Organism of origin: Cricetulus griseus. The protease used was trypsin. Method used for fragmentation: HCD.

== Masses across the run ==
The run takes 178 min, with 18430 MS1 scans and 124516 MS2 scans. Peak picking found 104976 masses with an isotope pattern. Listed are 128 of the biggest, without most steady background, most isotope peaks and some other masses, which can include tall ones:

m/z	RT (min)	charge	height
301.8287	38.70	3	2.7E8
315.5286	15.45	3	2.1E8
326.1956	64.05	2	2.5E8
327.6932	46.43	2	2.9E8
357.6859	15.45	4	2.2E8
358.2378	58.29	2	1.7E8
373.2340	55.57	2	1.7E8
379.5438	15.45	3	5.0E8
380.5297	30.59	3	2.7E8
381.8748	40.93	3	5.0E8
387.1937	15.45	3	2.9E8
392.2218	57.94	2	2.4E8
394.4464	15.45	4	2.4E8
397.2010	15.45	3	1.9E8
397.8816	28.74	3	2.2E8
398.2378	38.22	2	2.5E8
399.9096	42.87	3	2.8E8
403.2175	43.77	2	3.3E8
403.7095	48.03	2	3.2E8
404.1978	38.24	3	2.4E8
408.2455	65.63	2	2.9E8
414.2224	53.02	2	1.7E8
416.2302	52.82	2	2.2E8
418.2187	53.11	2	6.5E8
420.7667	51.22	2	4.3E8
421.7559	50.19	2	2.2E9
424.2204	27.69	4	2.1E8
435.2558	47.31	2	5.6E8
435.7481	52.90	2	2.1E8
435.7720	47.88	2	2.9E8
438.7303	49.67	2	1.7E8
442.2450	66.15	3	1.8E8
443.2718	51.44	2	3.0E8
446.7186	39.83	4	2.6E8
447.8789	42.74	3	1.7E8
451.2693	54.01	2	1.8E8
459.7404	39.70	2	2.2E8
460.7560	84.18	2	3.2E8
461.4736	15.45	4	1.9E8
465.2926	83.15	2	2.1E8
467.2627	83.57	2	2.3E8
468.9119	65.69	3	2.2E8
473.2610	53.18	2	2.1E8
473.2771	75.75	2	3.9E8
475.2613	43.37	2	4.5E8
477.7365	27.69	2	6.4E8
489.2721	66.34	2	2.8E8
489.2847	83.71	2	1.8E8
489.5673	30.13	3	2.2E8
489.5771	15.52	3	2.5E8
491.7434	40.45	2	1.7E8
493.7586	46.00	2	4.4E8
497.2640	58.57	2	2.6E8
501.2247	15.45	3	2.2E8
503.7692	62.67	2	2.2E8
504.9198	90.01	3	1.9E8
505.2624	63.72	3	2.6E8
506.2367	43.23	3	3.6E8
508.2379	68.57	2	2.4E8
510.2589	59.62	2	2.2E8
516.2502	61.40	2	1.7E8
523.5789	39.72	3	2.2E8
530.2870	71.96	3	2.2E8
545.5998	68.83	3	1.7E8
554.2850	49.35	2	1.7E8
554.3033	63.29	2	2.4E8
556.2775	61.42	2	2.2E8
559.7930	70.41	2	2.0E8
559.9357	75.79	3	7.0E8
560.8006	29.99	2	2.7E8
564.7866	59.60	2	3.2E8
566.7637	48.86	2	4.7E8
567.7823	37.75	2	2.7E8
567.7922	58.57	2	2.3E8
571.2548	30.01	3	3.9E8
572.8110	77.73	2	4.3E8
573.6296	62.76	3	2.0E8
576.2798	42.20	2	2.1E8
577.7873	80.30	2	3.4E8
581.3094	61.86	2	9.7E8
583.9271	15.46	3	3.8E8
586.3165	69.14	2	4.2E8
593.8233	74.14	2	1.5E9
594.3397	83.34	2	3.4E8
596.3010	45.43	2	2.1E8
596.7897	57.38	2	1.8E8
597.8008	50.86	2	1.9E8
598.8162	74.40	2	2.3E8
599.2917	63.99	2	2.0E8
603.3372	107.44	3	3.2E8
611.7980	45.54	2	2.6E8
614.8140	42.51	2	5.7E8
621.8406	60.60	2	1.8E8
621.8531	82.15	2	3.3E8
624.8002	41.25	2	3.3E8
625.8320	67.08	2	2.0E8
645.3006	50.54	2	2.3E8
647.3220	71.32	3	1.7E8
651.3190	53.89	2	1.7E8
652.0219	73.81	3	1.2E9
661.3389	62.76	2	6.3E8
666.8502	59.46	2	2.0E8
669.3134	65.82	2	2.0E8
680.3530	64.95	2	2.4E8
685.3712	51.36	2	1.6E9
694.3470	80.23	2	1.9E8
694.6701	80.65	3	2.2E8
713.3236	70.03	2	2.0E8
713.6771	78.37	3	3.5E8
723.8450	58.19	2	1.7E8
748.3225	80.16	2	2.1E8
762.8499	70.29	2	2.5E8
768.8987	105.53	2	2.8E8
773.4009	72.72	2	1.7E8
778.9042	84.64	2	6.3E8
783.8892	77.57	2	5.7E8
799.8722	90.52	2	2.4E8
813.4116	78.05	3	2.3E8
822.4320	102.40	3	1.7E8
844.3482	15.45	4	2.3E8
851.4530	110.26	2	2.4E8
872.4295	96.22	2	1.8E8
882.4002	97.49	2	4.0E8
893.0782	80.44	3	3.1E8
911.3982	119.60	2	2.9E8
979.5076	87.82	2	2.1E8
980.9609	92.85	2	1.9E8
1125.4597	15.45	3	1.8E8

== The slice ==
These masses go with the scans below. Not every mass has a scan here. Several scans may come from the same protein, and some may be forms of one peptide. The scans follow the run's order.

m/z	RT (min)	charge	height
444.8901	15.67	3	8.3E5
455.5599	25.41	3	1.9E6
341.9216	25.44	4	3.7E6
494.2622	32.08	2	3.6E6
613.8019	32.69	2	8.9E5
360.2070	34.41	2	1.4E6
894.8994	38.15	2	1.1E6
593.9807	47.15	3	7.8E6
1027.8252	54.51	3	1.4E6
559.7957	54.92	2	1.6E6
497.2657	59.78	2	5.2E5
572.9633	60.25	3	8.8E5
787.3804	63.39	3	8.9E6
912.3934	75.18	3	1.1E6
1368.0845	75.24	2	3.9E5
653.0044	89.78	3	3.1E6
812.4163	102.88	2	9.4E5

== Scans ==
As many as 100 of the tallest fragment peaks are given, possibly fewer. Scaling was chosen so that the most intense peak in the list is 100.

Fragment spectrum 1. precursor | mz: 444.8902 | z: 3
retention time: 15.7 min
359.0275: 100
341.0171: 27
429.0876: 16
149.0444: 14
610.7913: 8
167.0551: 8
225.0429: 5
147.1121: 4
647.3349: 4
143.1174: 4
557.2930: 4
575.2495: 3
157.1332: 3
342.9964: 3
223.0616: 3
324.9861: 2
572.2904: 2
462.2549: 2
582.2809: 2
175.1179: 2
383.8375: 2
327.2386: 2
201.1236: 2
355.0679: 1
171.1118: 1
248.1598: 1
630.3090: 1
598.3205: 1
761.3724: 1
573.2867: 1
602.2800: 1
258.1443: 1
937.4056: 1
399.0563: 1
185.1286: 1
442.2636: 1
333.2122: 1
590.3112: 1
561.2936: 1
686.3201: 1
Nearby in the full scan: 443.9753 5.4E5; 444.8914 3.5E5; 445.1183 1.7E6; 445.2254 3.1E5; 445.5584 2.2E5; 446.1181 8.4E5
Fragment ions:
- y1+, 147.1121
- y3+, 333.2122
- y4+, 462.2549
- y5+, 590.3112
- y6+, 647.3349
- b3+, 327.2386
- b4+, 442.2636
- b5+, 557.2930
- y5-NH3+, 573.2867
- y6-NH3+, 630.3090
Assignment: KVVDDEGQESVK
Conf.: 0.90
Source protein: Transcriptional regulator ATRX (H671_xg20278, A0A061HUQ5)

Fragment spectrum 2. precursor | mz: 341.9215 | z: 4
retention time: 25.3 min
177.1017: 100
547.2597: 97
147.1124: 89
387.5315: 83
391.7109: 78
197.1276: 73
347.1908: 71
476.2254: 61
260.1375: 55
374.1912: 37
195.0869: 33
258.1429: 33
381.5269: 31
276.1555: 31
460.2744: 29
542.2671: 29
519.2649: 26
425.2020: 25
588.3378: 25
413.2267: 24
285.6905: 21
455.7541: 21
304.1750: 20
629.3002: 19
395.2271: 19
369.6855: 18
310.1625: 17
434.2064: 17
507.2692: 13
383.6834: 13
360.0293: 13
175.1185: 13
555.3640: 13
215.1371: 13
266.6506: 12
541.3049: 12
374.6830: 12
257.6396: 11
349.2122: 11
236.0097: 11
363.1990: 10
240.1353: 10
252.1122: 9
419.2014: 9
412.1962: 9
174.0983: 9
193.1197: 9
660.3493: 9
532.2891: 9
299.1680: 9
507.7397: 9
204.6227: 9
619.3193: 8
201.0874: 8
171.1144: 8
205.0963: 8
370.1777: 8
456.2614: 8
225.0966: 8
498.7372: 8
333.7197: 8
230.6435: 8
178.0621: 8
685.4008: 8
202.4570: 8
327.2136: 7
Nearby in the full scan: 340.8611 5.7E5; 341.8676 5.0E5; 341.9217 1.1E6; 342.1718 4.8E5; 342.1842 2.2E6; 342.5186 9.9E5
Fragment ions:
- y1+, 147.1124
- y3+, 395.2271
- y4+, 532.2891
- y4++, 266.6506
- y5+, 619.3193
- y5++, 310.1625
- y6++, 374.6830
- y4-H2O++, 257.6396
Assignment: AFGRGGAESHTFK
Conf.: 0.90
Source protein: Cysteine-rich protein 1 (LOC100774651, G3ILM1)

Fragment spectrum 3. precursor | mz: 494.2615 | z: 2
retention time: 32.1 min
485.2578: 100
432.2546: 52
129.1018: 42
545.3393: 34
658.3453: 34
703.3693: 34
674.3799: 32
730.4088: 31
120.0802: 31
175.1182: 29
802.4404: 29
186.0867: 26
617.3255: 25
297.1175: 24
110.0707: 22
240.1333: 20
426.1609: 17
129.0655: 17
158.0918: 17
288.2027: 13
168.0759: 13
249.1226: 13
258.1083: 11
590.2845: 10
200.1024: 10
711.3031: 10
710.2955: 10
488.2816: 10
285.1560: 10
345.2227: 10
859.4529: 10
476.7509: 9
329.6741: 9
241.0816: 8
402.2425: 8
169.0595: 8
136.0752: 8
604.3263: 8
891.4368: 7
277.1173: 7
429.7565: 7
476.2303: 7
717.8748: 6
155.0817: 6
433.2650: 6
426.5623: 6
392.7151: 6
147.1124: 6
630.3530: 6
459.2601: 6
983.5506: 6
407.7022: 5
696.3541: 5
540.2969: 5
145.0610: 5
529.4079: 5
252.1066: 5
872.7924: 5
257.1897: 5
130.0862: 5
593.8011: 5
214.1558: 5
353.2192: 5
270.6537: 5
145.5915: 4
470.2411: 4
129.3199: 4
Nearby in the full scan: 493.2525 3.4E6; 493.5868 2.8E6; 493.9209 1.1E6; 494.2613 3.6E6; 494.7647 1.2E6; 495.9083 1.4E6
Fragment ions:
- y1+, 175.1182
- y3+, 345.2227
- y4+, 432.2546
- y5+, 545.3393
- y6+, 674.3799
- y7+, 802.4404
- y8+, 859.4529
- b2+, 186.0867
- y7-H2O++, 392.7151
- b2-H2O+, 168.0759
- b2-NH3+, 169.0595
- b3-NH3+, 297.1175
- b4-NH3+, 426.1609
- a2+, 158.0918
- precursor-H2O++, 485.2578
- QE internal, 258.1083
Assignment: QGQELSAVR
Conf.: 0.99
Source protein: UBX domain-containing protein 1 (LOC113830638, A0A061IF88)

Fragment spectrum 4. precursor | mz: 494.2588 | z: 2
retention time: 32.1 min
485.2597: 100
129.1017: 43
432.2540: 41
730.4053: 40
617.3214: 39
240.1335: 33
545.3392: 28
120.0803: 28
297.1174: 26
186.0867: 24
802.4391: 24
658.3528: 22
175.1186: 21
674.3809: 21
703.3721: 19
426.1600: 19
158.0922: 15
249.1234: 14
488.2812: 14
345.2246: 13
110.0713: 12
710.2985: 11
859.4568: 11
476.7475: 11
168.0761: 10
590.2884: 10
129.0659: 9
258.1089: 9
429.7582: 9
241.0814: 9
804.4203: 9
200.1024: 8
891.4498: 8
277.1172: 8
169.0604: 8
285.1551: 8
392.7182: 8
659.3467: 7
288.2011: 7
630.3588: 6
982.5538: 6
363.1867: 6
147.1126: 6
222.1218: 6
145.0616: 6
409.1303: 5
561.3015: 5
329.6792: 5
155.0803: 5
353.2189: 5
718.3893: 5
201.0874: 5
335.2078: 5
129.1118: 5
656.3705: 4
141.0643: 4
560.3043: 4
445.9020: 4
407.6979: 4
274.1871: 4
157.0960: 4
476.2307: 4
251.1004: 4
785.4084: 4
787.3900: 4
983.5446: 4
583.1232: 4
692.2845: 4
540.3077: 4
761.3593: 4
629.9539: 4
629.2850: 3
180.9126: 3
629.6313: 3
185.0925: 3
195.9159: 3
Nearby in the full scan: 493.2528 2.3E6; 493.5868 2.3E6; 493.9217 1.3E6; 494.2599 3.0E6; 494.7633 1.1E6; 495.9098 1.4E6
The same precursor as scan 3 and at about the same time. Shared peaks include that scan's b2+, y1+, y3+, y4+, y5+, y6+, y7+ and y8+.
Fragment ions:
- y1+, 175.1186
- y2+, 274.1871
- y3+, 345.2246
- y4+, 432.2540
- y5+, 545.3392
- y6+, 674.3809
- y7+, 802.4391
- y8+, 859.4568
- b2+, 186.0867
- y6-H2O+, 656.3705
- y7-NH3+, 785.4084
- y7-H2O++, 392.7182
- b2-H2O+, 168.0761
- b2-NH3+, 169.0604
- b3-NH3+, 297.1174
- b4-NH3+, 426.1600
- a2+, 158.0922
- precursor-H2O++, 485.2597
- QE internal, 258.1089
- imm R, 129.1118
Assignment: QGQELSAVR
Conf.: 0.90
Source protein: UBX domain-containing protein 1 (LOC113830638, A0A061IF88)

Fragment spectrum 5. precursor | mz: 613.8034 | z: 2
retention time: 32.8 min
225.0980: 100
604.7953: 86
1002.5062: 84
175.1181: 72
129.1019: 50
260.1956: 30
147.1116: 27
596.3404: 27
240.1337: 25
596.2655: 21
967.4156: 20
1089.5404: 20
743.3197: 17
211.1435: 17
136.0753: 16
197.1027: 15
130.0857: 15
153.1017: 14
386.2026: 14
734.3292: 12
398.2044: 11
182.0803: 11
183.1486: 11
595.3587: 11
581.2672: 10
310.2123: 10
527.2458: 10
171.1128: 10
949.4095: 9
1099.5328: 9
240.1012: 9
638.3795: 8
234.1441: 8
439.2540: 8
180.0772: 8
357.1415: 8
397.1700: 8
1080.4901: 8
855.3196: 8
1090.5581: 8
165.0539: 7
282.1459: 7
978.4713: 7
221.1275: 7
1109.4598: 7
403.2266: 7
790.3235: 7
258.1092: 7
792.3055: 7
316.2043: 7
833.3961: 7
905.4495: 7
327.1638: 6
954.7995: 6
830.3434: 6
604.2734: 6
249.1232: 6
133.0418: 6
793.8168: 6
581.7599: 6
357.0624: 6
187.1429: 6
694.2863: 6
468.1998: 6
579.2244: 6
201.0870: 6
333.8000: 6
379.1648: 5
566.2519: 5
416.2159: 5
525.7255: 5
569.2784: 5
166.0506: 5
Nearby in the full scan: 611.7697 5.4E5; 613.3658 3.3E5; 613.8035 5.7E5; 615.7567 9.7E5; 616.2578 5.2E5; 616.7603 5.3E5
Fragment ions:
- y1+, 147.1116
- y2+, 260.1956
- y8+, 905.4495
- y9+, 1002.5062
- y10+, 1089.5404
- b2+, 225.0980
- b9+, 967.4156
- b10+, 1080.4901
- y1-H2O+, 129.1019
- y1-NH3+, 130.0857
- b9-H2O+, 949.4095
- a2+, 197.1027
- precursor-H2O++, 604.7953
Assignment: HSPSENSLDLK
Conf.: 0.98
Source protein: LIM domain and actin binding 1 (Lima1, G3HX69)

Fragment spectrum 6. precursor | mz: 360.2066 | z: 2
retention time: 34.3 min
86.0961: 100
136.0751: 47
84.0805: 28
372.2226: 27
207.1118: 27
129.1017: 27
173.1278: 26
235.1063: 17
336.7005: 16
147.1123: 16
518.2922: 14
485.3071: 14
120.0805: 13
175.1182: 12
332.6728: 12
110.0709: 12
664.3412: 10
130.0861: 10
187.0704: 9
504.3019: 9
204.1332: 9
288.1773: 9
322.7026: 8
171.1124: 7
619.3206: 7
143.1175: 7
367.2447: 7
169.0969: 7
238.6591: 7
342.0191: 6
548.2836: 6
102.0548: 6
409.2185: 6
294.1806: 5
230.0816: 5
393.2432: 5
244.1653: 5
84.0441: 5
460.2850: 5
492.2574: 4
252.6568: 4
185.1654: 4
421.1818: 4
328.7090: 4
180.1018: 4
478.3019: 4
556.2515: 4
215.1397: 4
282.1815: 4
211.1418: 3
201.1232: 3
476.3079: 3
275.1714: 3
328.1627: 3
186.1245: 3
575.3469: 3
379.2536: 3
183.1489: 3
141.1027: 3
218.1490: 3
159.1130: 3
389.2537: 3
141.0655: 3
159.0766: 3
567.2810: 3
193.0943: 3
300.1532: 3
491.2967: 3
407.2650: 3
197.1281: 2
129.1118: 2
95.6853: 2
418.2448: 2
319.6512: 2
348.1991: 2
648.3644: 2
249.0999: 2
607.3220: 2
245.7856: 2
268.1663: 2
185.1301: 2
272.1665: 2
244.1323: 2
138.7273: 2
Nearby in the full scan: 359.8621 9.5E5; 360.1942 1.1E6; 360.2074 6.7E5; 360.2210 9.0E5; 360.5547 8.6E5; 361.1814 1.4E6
Fragment ions:
- y1+, 147.1123
- y2+, 204.1332
- y3+, 275.1714
- y4+, 372.2226
- y5+, 485.3071
- y6+, 648.3644
- b2+, 235.1063
- y1-H2O+, 129.1017
- y1-NH3+, 130.0861
- y2-H2O+, 186.1245
- a2+, 207.1118
- LPA internal, 282.1815
- imm K-NH3, 84.0805
- imm L/I, 86.0961
- imm Y, 136.0751
Assignment: AYLPAGK
Conf.: 0.99
Source protein: Ubiquitin-like-conjugating enzyme ATG3 (Atg3, G3H088)

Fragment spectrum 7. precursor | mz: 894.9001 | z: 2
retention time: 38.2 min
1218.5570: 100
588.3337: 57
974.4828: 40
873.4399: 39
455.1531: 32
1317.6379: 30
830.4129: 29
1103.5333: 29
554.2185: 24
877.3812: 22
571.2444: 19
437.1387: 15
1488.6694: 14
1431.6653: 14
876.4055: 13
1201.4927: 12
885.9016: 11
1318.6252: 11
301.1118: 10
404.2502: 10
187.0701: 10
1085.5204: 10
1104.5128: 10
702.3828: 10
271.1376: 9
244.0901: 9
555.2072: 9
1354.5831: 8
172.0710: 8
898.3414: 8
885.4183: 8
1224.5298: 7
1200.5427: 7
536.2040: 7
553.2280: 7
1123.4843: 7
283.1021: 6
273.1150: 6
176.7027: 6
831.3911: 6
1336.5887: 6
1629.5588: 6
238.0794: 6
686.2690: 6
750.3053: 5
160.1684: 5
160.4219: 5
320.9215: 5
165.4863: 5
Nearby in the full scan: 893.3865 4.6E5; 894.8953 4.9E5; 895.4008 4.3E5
Fragment ions:
- y4+, 404.2502
- y6+, 588.3337
- y7+, 702.3828
- y9+, 873.4399
- y10+, 974.4828
- y11+, 1103.5333
- y12+, 1218.5570
- y13+, 1317.6379
- y14+, 1431.6653
- y15+, 1488.6694
- b3+, 172.0710
- b4+, 301.1118
- b7+, 571.2444
- b8+, 686.2690
- b13+, 1201.4927
- y11-H2O+, 1085.5204
- y12-H2O+, 1200.5427
- b4-H2O+, 283.1021
- b6-NH3+, 455.1531
- b7-H2O+, 553.2280
- b7-NH3+, 554.2185
- b10-H2O+, 898.3414
- precursor-H2O++, 885.9016
- GE internal, 187.0701
- GGE internal, 244.0901
- GNV internal, 271.1376
Assignment: GGGEGNVDETGNNPSGSLK
Conf.: 0.99
Source protein: Transcriptional regulator ATRX (H671_xg20278, A0A061HUQ5)

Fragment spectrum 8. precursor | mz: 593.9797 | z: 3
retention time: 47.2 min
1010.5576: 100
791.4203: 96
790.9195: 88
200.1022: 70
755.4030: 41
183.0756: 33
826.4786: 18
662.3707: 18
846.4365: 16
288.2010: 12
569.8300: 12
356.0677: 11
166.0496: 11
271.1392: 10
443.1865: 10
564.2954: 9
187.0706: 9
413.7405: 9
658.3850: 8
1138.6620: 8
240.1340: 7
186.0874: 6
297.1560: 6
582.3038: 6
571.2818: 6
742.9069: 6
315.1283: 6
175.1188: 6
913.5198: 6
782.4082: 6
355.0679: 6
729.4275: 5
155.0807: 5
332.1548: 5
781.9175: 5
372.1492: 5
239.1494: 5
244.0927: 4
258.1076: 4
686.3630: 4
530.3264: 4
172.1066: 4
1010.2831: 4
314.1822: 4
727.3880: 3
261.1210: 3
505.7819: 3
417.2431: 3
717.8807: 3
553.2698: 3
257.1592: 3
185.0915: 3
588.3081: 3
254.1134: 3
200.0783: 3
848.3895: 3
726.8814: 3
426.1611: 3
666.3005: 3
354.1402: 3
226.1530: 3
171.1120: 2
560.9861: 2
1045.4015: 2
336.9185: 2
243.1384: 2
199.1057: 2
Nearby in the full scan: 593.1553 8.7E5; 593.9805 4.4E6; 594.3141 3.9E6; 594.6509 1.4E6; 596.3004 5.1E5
Fragment ions:
- y1+, 175.1188
- y2+, 288.2010
- y3+, 417.2431
- y4+, 530.3264
- y5+, 658.3850
- y6+, 729.4275
- y7+, 826.4786
- y7++, 413.7405
- y9+, 1010.5576
- y9++, 505.7819
- y10+, 1138.6620
- y10++, 569.8300
- y12++, 662.3707
- y14++, 755.4030
- y15++, 790.9195
- b2+, 200.1022
- b3+, 271.1392
- y13-H2O++, 717.8807
- y15-H2O++, 781.9175
- y15-NH3++, 782.4082
- y16-NH3++, 846.4365
- b2-NH3+, 183.0756
- b3-NH3+, 254.1134
- b12-NH3++, 553.2698
- a2+, 172.1066
- precursor-NH3+++, 588.3081
- PS internal, 185.0915
- GQ internal, 186.0874
- GE internal, 187.0706
- KP internal, 226.1530
- GEG internal, 244.0927
- QK internal, 257.1592
- AGE internal, 258.1076
- PAQ internal, 297.1560
- GQK internal, 314.1822
- EGQ internal, 315.1283
- GEGQ internal, 372.1492
- y15++ isotope, 791.4203
Assignment: AQAGEGQKPSPAQLELR
Conf.: 0.99
Source protein: Pyridoxal kinase (Pdxk, A0A3L7IG66)

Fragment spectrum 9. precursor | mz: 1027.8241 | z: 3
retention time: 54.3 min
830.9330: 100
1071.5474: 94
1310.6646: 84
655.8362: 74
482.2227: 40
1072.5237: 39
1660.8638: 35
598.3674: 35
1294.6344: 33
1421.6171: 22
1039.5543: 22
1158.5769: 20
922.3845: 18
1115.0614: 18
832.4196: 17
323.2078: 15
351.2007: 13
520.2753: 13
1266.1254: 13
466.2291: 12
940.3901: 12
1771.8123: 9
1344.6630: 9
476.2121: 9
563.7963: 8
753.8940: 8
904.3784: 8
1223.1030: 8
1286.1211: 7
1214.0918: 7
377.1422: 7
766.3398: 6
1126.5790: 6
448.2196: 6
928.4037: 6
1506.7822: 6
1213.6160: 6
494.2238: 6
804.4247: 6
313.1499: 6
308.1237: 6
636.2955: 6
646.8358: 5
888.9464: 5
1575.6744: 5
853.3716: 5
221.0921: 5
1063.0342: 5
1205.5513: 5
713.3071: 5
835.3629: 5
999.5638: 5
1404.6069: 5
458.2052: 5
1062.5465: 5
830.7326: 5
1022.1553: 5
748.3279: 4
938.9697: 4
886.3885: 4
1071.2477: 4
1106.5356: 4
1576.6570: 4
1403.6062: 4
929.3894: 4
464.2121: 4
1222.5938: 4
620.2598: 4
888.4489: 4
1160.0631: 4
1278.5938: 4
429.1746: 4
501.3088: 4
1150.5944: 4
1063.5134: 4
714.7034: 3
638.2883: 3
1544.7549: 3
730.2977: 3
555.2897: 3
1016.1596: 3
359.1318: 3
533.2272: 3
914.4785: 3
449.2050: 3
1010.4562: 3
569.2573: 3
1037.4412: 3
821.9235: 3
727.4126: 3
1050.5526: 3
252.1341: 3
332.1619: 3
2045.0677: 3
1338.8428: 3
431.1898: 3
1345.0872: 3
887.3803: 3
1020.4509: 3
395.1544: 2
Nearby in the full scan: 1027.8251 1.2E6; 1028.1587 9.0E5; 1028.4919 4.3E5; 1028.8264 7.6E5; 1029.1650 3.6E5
Fragment ions:
- y4+, 501.3088
- y5+, 598.3674
- y6+, 727.4126
- y9+, 1039.5543
- y9++, 520.2753
- y10+, 1126.5790
- y10++, 563.7963
- y11+, 1213.6160
- y12+, 1310.6646
- y12++, 655.8362
- y14+, 1506.7822
- y14++, 753.8940
- y16+, 1660.8638
- y16++, 830.9330
- y17++, 888.4489
- y18++, 938.9697
- y20+, 2045.0677
- y21++, 1071.5474
- y22++, 1115.0614
- y23++, 1158.5769
- y24++, 1222.5938
- y25++, 1266.1254
- y26++, 1294.6344
- b2+, 221.0921
- b3+, 308.1237
- b4+, 395.1544
- b5+, 494.2238
- b7+, 638.2883
- b8+, 766.3398
- b9+, 853.3716
- b10+, 940.3901
- b11+, 1037.4412
- b13+, 1205.5513
- b15+, 1421.6171
- b17+, 1575.6744
- b19+, 1771.8123
- y10-NH3++, 555.2897
- y12-H2O++, 646.8358
- y16-H2O++, 821.9235
- y21-H2O++, 1062.5465
- y21-NH3++, 1063.0342
- y22-NH3++, 1106.5356
- y24-NH3++, 1214.0918
- y26-NH3++, 1286.1211
- b4-H2O+, 377.1422
- b5-H2O+, 476.2121
- b6-H2O+, 533.2272
- b7-H2O+, 620.2598
- b8-H2O+, 748.3279
- b9-H2O+, 835.3629
- b10-H2O+, 922.3845
- b15-H2O+, 1403.6062
- b15-NH3+, 1404.6069
- a5+, 466.2291
- precursor-NH3+++, 1022.1553
- PGP internal, 252.1341
- PSQ internal, 313.1499
- PGPV internal, 351.2007
- PPATD internal, 482.2227
- PSQEPP internal, 636.2955
- y17++ isotope, 888.9464
- y24++ isotope, 1223.1030
Assignment: YGSSVGSQSSPPATDPGPVPSSPSQEPPTKR
Conf.: 0.99
Source protein: UBX domain-containing protein 1 (LOC113830638, A0A061IF88)

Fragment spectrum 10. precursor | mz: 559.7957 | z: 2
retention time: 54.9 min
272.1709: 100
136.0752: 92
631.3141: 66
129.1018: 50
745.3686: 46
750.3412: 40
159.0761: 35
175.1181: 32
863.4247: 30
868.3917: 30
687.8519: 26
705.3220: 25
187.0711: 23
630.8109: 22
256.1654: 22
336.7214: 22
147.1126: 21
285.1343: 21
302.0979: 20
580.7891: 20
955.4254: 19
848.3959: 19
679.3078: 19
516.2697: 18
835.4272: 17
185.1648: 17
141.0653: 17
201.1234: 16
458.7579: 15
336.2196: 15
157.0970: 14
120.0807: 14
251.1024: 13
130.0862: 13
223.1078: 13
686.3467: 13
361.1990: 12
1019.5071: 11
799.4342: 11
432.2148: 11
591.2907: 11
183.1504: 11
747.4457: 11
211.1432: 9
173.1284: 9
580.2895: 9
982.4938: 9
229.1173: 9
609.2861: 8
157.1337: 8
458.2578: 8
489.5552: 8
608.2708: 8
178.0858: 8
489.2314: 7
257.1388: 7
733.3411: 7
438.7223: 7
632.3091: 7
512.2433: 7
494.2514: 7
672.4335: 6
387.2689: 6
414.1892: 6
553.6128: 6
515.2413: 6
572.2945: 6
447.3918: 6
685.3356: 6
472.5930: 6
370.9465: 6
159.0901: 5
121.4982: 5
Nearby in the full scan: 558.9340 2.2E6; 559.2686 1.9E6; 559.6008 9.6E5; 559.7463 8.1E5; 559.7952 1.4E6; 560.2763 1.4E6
Fragment ions:
- y1+, 147.1126
- y5+, 608.2708
- y6+, 679.3078
- y7+, 750.3412
- y8+, 863.4247
- y8++, 432.2148
- b2+, 157.0970
- b3+, 256.1654
- y1-NH3+, 130.0862
- y2-NH3+, 201.1234
- y7-CH4SO+, 686.3467
- y8-CH4SO+, 799.4342
- a2+, 129.1018
Assignment: VGVLAANM[Oxidation]EAK
Conf.: 0.99
Source protein: LIM domain and actin binding 1 (Lima1, G3HX69)

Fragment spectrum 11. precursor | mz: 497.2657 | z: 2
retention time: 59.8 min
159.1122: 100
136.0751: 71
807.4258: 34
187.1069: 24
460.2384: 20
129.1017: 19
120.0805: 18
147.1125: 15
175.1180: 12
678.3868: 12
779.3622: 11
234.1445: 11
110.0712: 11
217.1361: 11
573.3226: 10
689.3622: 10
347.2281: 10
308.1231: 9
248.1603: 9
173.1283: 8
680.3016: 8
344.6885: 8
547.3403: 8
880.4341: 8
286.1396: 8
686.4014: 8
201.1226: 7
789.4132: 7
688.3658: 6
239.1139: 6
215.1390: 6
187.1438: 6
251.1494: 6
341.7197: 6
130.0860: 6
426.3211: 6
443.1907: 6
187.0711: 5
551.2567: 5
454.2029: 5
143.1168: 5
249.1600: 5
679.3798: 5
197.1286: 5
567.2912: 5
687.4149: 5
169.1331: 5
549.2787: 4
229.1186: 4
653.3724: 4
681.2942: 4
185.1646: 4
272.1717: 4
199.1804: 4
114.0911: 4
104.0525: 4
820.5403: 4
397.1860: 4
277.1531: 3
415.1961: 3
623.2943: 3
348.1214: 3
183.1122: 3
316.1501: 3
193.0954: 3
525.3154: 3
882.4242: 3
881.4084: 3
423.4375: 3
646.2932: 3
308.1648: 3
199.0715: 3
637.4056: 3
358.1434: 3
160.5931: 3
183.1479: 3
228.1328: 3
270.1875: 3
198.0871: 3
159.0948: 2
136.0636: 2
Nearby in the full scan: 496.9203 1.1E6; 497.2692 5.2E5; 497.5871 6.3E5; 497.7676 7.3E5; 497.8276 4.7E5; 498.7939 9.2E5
Fragment ions:
- y1+, 147.1125
- y2+, 234.1445
- y3+, 347.2281
- y5+, 547.3403
- y6+, 678.3868
- y7+, 807.4258
- b2+, 187.1069
- b3+, 316.1501
- y1-H2O+, 129.1017
- y1-NH3+, 130.0860
- y7-H2O+, 789.4132
- a2+, 159.1122
- EMS internal, 348.1214
- imm M, 104.0525
Assignment: SVEMSIISK
Conf.: 0.99
Source protein: Transcriptional regulator ATRX (H671_xg20278, A0A061HUQ5)

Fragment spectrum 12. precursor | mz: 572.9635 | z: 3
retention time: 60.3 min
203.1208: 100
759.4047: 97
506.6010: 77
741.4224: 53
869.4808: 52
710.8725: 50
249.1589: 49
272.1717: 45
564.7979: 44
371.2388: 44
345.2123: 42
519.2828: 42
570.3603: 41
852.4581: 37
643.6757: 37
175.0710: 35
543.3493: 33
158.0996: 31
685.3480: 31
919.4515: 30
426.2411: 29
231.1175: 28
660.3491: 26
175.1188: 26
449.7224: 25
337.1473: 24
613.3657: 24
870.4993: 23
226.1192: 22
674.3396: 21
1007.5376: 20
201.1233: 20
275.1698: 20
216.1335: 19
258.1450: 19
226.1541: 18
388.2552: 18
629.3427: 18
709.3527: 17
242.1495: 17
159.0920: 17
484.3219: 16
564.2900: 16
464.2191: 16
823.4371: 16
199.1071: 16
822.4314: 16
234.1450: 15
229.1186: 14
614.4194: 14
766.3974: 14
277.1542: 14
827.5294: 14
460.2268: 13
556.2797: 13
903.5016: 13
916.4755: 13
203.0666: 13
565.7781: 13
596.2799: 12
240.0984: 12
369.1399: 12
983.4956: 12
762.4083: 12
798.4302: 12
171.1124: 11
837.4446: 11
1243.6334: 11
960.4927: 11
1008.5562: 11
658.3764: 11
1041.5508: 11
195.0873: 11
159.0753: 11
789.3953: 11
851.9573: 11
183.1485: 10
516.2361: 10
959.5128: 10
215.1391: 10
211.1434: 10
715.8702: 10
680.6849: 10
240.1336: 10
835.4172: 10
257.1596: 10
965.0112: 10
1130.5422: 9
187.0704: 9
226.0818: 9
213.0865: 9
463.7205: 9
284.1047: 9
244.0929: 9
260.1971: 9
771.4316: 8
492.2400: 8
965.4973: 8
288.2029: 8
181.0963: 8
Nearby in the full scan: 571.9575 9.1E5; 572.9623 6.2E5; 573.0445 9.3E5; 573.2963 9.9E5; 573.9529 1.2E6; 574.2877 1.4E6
Fragment ions:
- y2+, 234.1450
- y5+, 543.3493
- y6+, 658.3764
- y8+, 919.4515
- y8++, 460.2268
- y15++, 823.4371
- b7+, 685.3480
- b8+, 798.4302
- y2-H2O+, 216.1335
- y4-NH3++, 215.1391
- y7-H2O+, 741.4224
Assignment: AKEVGEALC[Carbamidomethyl]TDPLVSK
Conf.: 0.90
Source protein: Succinate-semialdehyde dehydrogenase (Aldh5a1, A0A8C2M040)

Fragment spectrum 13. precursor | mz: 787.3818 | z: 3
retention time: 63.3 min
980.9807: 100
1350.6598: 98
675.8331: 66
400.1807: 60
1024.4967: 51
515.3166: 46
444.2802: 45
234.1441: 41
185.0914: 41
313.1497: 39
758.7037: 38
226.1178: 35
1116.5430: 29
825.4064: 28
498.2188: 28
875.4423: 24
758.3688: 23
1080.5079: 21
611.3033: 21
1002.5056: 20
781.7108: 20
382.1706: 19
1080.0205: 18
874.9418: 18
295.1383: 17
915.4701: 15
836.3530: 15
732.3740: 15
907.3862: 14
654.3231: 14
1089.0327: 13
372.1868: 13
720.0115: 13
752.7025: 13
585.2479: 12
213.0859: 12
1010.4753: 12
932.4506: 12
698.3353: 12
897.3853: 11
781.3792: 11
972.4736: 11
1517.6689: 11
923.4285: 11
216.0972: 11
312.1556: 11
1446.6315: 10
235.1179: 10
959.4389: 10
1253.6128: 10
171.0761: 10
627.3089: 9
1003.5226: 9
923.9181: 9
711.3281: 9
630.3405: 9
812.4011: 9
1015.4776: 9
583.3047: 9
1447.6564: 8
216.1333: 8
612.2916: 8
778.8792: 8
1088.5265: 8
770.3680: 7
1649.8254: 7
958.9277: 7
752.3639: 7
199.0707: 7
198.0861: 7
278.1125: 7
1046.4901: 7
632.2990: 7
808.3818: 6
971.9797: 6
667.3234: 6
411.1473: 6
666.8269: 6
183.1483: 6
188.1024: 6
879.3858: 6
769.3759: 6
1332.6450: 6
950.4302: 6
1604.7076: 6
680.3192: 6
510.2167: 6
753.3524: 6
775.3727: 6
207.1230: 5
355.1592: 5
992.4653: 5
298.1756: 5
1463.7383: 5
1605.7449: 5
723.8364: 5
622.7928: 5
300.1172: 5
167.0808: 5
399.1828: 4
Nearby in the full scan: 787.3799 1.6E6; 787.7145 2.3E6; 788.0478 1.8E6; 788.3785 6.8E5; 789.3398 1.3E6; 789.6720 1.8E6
Fragment ions:
- y2+, 234.1441
- y4+, 444.2802
- y5+, 515.3166
- y6+, 630.3405
- y9+, 915.4701
- y10+, 1002.5056
- y11+, 1116.5430
- y12+, 1253.6128
- y12++, 627.3089
- y13+, 1350.6598
- y13++, 675.8331
- y14+, 1463.7383
- y14++, 732.3740
- y16++, 825.4064
- y17++, 874.9418
- y18++, 932.4506
- y19++, 980.9807
- y20++, 1024.4967
- y21++, 1088.5265
- y22+++, 758.3688
- b2+, 185.0914
- b3+, 313.1497
- b4+, 400.1807
- b7+, 711.3281
- b9+, 897.3853
- b10+, 1010.4753
- b12++, 622.7928
- b19++, 958.9277
- y2-H2O+, 216.1333
- y13-H2O+, 1332.6450
- y13-H2O++, 666.8269
- y13-NH3++, 667.3234
- y19-H2O++, 971.9797
- y19-NH3++, 972.4736
- y21-NH3++, 1080.0205
- b2-H2O+, 167.0808
- b3-H2O+, 295.1383
- b4-H2O+, 382.1706
- b9-H2O+, 879.3858
- b10-H2O+, 992.4653
- a4+, 372.1868
- precursor-H2O+++, 781.3792
- precursor-NH3+++, 781.7108
- QS-CO internal, 188.1024
- QS-H2O internal, 198.0861
- PH-CO internal, 207.1230
- PD internal, 213.0859
- QS internal, 216.0972
- PQ internal, 226.1178
- PH internal, 235.1179
- PIS internal, 298.1756
- SPD internal, 300.1172
- PDV internal, 312.1556
- SPDV internal, 399.1828
- PDVGE internal, 498.2188
- PDVGEI internal, 611.3033
- y22+++ isotope, 758.7037
- y17++ isotope, 875.4423
- y21++ isotope, 1089.0327
Assignment: SPQSPDVGEIPHNSGVEDAPISK
Conf.: 0.99
Source protein: LIM domain and actin binding 1 (Lima1, G3HX69)

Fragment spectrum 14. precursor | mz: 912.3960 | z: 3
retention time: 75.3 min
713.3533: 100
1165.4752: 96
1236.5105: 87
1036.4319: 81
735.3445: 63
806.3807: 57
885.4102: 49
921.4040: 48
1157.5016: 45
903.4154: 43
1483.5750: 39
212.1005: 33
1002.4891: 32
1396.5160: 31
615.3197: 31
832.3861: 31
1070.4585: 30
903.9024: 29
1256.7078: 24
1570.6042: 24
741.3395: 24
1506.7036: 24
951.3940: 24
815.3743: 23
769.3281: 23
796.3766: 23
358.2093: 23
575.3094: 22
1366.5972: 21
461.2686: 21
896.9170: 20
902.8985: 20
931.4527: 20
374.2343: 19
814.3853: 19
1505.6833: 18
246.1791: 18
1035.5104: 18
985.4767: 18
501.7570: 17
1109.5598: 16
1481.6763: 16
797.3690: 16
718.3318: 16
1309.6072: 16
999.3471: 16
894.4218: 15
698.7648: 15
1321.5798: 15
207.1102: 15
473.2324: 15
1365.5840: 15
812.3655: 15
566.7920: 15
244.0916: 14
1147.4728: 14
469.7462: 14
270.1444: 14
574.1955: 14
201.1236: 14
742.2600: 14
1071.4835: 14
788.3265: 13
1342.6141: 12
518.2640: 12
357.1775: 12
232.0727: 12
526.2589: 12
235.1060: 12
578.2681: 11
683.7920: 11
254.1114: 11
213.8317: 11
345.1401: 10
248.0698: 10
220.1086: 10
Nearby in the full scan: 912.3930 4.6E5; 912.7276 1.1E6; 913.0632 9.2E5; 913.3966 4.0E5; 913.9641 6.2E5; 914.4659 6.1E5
Fragment ions:
- y2+, 246.1791
- y3+, 374.2343
- y4+, 461.2686
- y5+, 575.3094
- y6+, 735.3445
- y7+, 806.3807
- y8+, 921.4040
- y9+, 1036.4319
- y10+, 1165.4752
- y11+, 1236.5105
- y12++, 698.7648
- y13+, 1483.5750
- y14+, 1570.6042
- y10-H2O+, 1147.4728
- b3-H2O+, 270.1444
- b8-H2O+, 814.3853
- b8-NH3+, 815.3743
- b10-NH3+, 985.4767
- SL internal, 201.1236
- AY-CO internal, 207.1102
- C[Carbamidomethyl]A internal, 232.0727
- AY internal, 235.1060
- EN internal, 244.0916
- SC[Carbamidomethyl] internal, 248.0698
- TEN internal, 345.1401
Assignment: VSTTENSLVAYSSC[Carbamidomethyl]AEDDAC[Carbamidomethyl]NSQVK
Conf.: 0.99
Source protein: LIM domain and actin binding 1 (Lima1, G3HX69)

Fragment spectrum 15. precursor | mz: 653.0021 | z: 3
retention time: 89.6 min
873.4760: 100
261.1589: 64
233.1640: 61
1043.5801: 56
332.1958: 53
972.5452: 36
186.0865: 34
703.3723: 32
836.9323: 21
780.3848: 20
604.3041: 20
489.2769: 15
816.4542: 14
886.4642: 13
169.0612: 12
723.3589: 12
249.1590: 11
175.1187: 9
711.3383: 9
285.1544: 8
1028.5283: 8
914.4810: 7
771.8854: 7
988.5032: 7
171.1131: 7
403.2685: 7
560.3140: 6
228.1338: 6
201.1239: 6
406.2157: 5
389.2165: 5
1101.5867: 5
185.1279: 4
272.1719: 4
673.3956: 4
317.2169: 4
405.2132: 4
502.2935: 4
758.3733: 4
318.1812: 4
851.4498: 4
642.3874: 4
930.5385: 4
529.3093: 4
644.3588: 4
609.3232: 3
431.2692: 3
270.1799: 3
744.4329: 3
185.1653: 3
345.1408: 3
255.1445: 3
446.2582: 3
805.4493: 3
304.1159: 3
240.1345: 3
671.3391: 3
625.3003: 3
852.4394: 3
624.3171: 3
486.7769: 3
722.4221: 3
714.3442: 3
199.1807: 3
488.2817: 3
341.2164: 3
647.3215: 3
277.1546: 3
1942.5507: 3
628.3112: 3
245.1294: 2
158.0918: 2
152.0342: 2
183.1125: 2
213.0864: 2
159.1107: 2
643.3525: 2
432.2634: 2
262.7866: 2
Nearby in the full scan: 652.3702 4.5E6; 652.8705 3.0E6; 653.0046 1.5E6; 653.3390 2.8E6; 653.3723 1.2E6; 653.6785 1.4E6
Fragment ions:
- y3+, 317.2169
- y3++, 159.1107
- y4+, 446.2582
- y5+, 609.3232
- y7+, 851.4498
- y8+, 988.5032
- y9+, 1101.5867
- y12++, 723.3589
- y13++, 780.3848
- y14++, 836.9323
- y15++, 886.4642
- b2+, 186.0865
- b3+, 285.1544
- y11-NH3++, 671.3391
- b2-NH3+, 169.0612
- a2+, 158.0918
- precursor-NH3+++, 647.3215
- QVL internal, 341.2164
- SQE internal, 345.1408
Assignment: GQVLNSQELHELYEGLK
Conf.: 0.99
Source protein: Pyridoxal kinase (Pdxk, A0A3L7IG66)
Probable second peptide in the scan: FLAVGLVDNTVR/2 at m/z 652.37, with y1+ 175.1187, b2+ 261.1589, b3+ 332.1958, b5+ 488.2817, y4+ 489.2769, y5+ 604.3041, y6+ 703.3723, y7+ 816.4542, y8+ 873.4760, y9+ 972.5452, y10+ 1043.5801

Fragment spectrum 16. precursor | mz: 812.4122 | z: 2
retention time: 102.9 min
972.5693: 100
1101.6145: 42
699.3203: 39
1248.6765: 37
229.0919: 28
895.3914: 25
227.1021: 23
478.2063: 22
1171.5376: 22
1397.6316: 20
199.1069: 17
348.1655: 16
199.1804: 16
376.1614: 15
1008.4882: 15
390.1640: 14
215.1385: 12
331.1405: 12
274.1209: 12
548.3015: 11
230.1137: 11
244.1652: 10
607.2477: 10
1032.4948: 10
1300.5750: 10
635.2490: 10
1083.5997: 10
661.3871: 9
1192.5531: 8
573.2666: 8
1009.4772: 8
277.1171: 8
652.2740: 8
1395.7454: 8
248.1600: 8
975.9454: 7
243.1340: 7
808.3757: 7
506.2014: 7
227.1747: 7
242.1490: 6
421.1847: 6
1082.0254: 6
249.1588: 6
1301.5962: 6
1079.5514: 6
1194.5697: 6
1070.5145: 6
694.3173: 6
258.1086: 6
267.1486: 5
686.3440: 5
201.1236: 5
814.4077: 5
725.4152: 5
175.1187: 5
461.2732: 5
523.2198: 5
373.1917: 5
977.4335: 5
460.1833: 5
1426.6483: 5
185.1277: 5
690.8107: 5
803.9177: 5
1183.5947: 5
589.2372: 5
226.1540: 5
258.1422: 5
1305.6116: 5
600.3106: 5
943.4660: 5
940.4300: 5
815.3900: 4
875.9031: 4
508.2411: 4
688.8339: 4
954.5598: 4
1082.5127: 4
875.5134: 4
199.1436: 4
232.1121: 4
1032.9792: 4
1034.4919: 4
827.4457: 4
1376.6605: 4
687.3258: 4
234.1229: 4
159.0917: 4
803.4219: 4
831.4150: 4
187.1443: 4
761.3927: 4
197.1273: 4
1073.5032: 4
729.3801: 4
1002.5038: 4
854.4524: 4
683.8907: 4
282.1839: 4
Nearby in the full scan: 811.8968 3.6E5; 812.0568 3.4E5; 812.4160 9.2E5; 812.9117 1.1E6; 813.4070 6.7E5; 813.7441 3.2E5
Fragment ions:
- y2+, 248.1600
- y4+, 461.2732
- y5+, 548.3015
- y6+, 661.3871
- y8+, 875.5134
- y9+, 972.5693
- y10+, 1101.6145
- y11+, 1248.6765
- y12+, 1395.7454
- b3+, 229.0919
- b4+, 376.1614
- b5+, 523.2198
- b6+, 652.2740
- b13+, 1376.6605
- y9-H2O+, 954.5598
- y10-H2O+, 1083.5997
- b5-NH3+, 506.2014
- b6-NH3+, 635.2490
- a4+, 348.1655
- precursor-H2O++, 803.4219
- precursor-NH3++, 803.9177
Assignment: GGNFFEPTLLSNVTK
Conf.: 0.90
Source protein: Succinate-semialdehyde dehydrogenase (Aldh5a1, A0A8C2M040)

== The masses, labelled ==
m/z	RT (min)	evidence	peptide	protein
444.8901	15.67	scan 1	KVVDDEGQESVK	Transcriptional regulator ATRX (A0A061HUQ5)
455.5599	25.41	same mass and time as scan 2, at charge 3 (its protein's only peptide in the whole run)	AFGRGGAESHTFK	Cysteine-rich protein 1 (G3ILM1) (rests on one peptide)
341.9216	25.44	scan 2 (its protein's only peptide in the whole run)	AFGRGGAESHTFK	Cysteine-rich protein 1 (G3ILM1) (rests on one peptide)
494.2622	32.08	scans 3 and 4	QGQELSAVR	UBX domain-containing protein 1 (A0A061IF88)
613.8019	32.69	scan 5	HSPSENSLDLK	Lima1
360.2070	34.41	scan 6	AYLPAGK	Atg3
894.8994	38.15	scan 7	GGGEGNVDETGNNPSGSLK	Transcriptional regulator ATRX (A0A061HUQ5)
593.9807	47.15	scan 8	AQAGEGQKPSPAQLELR	Pdxk
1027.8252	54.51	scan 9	YGSSVGSQSSPPATDPGPVPSSPSQEPPTKR	UBX domain-containing protein 1 (A0A061IF88)
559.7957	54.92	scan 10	VGVLAANM[Oxidation]EAK	Lima1
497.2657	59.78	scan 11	SVEMSIISK	Transcriptional regulator ATRX (A0A061HUQ5)
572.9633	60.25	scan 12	AKEVGEALC[Carbamidomethyl]TDPLVSK	Aldh5a1
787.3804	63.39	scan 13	SPQSPDVGEIPHNSGVEDAPISK	Lima1
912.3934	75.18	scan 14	VSTTENSLVAYSSC[Carbamidomethyl]AEDDAC[Carbamidomethyl]NSQVK	Lima1
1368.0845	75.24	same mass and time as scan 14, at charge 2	VSTTENSLVAYSSC[Carbamidomethyl]AEDDAC[Carbamidomethyl]NSQVK	Lima1
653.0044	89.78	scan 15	GQVLNSQELHELYEGLK	Pdxk
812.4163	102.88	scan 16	GGNFFEPTLLSNVTK	Aldh5a1

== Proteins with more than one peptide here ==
- Scans 1, 7 and 11: 3 peptides of Transcriptional regulator ATRX (H671_xg20278, A0A061HUQ5). These scans cover residues 1179-1187, 1240-1251 and 2341-2359 of its 2838 residues.
- Scans 3, 4 and 9: 2 peptides of UBX domain-containing protein 1 (LOC113830638, A0A061IF88). These scans cover residues 127-135 and 179-209 of its 297 residues.
- Scans 5, 10, 13 and 14: 4 peptides of LIM domain and actin binding 1 (Lima1, G3HX69). These scans cover residues 142-152, 325-349 and 478-511 of its 759 residues.
- Scans 8 and 15: 2 peptides of Pyridoxal kinase (Pdxk, A0A3L7IG66). These scans cover residues 54-70 and 276-292 of its 312 residues.
- Scans 12 and 16: 2 peptides of Succinate-semialdehyde dehydrogenase (Aldh5a1, A0A8C2M040). These scans cover residues 253-268 and 405-419 of its 524 residues.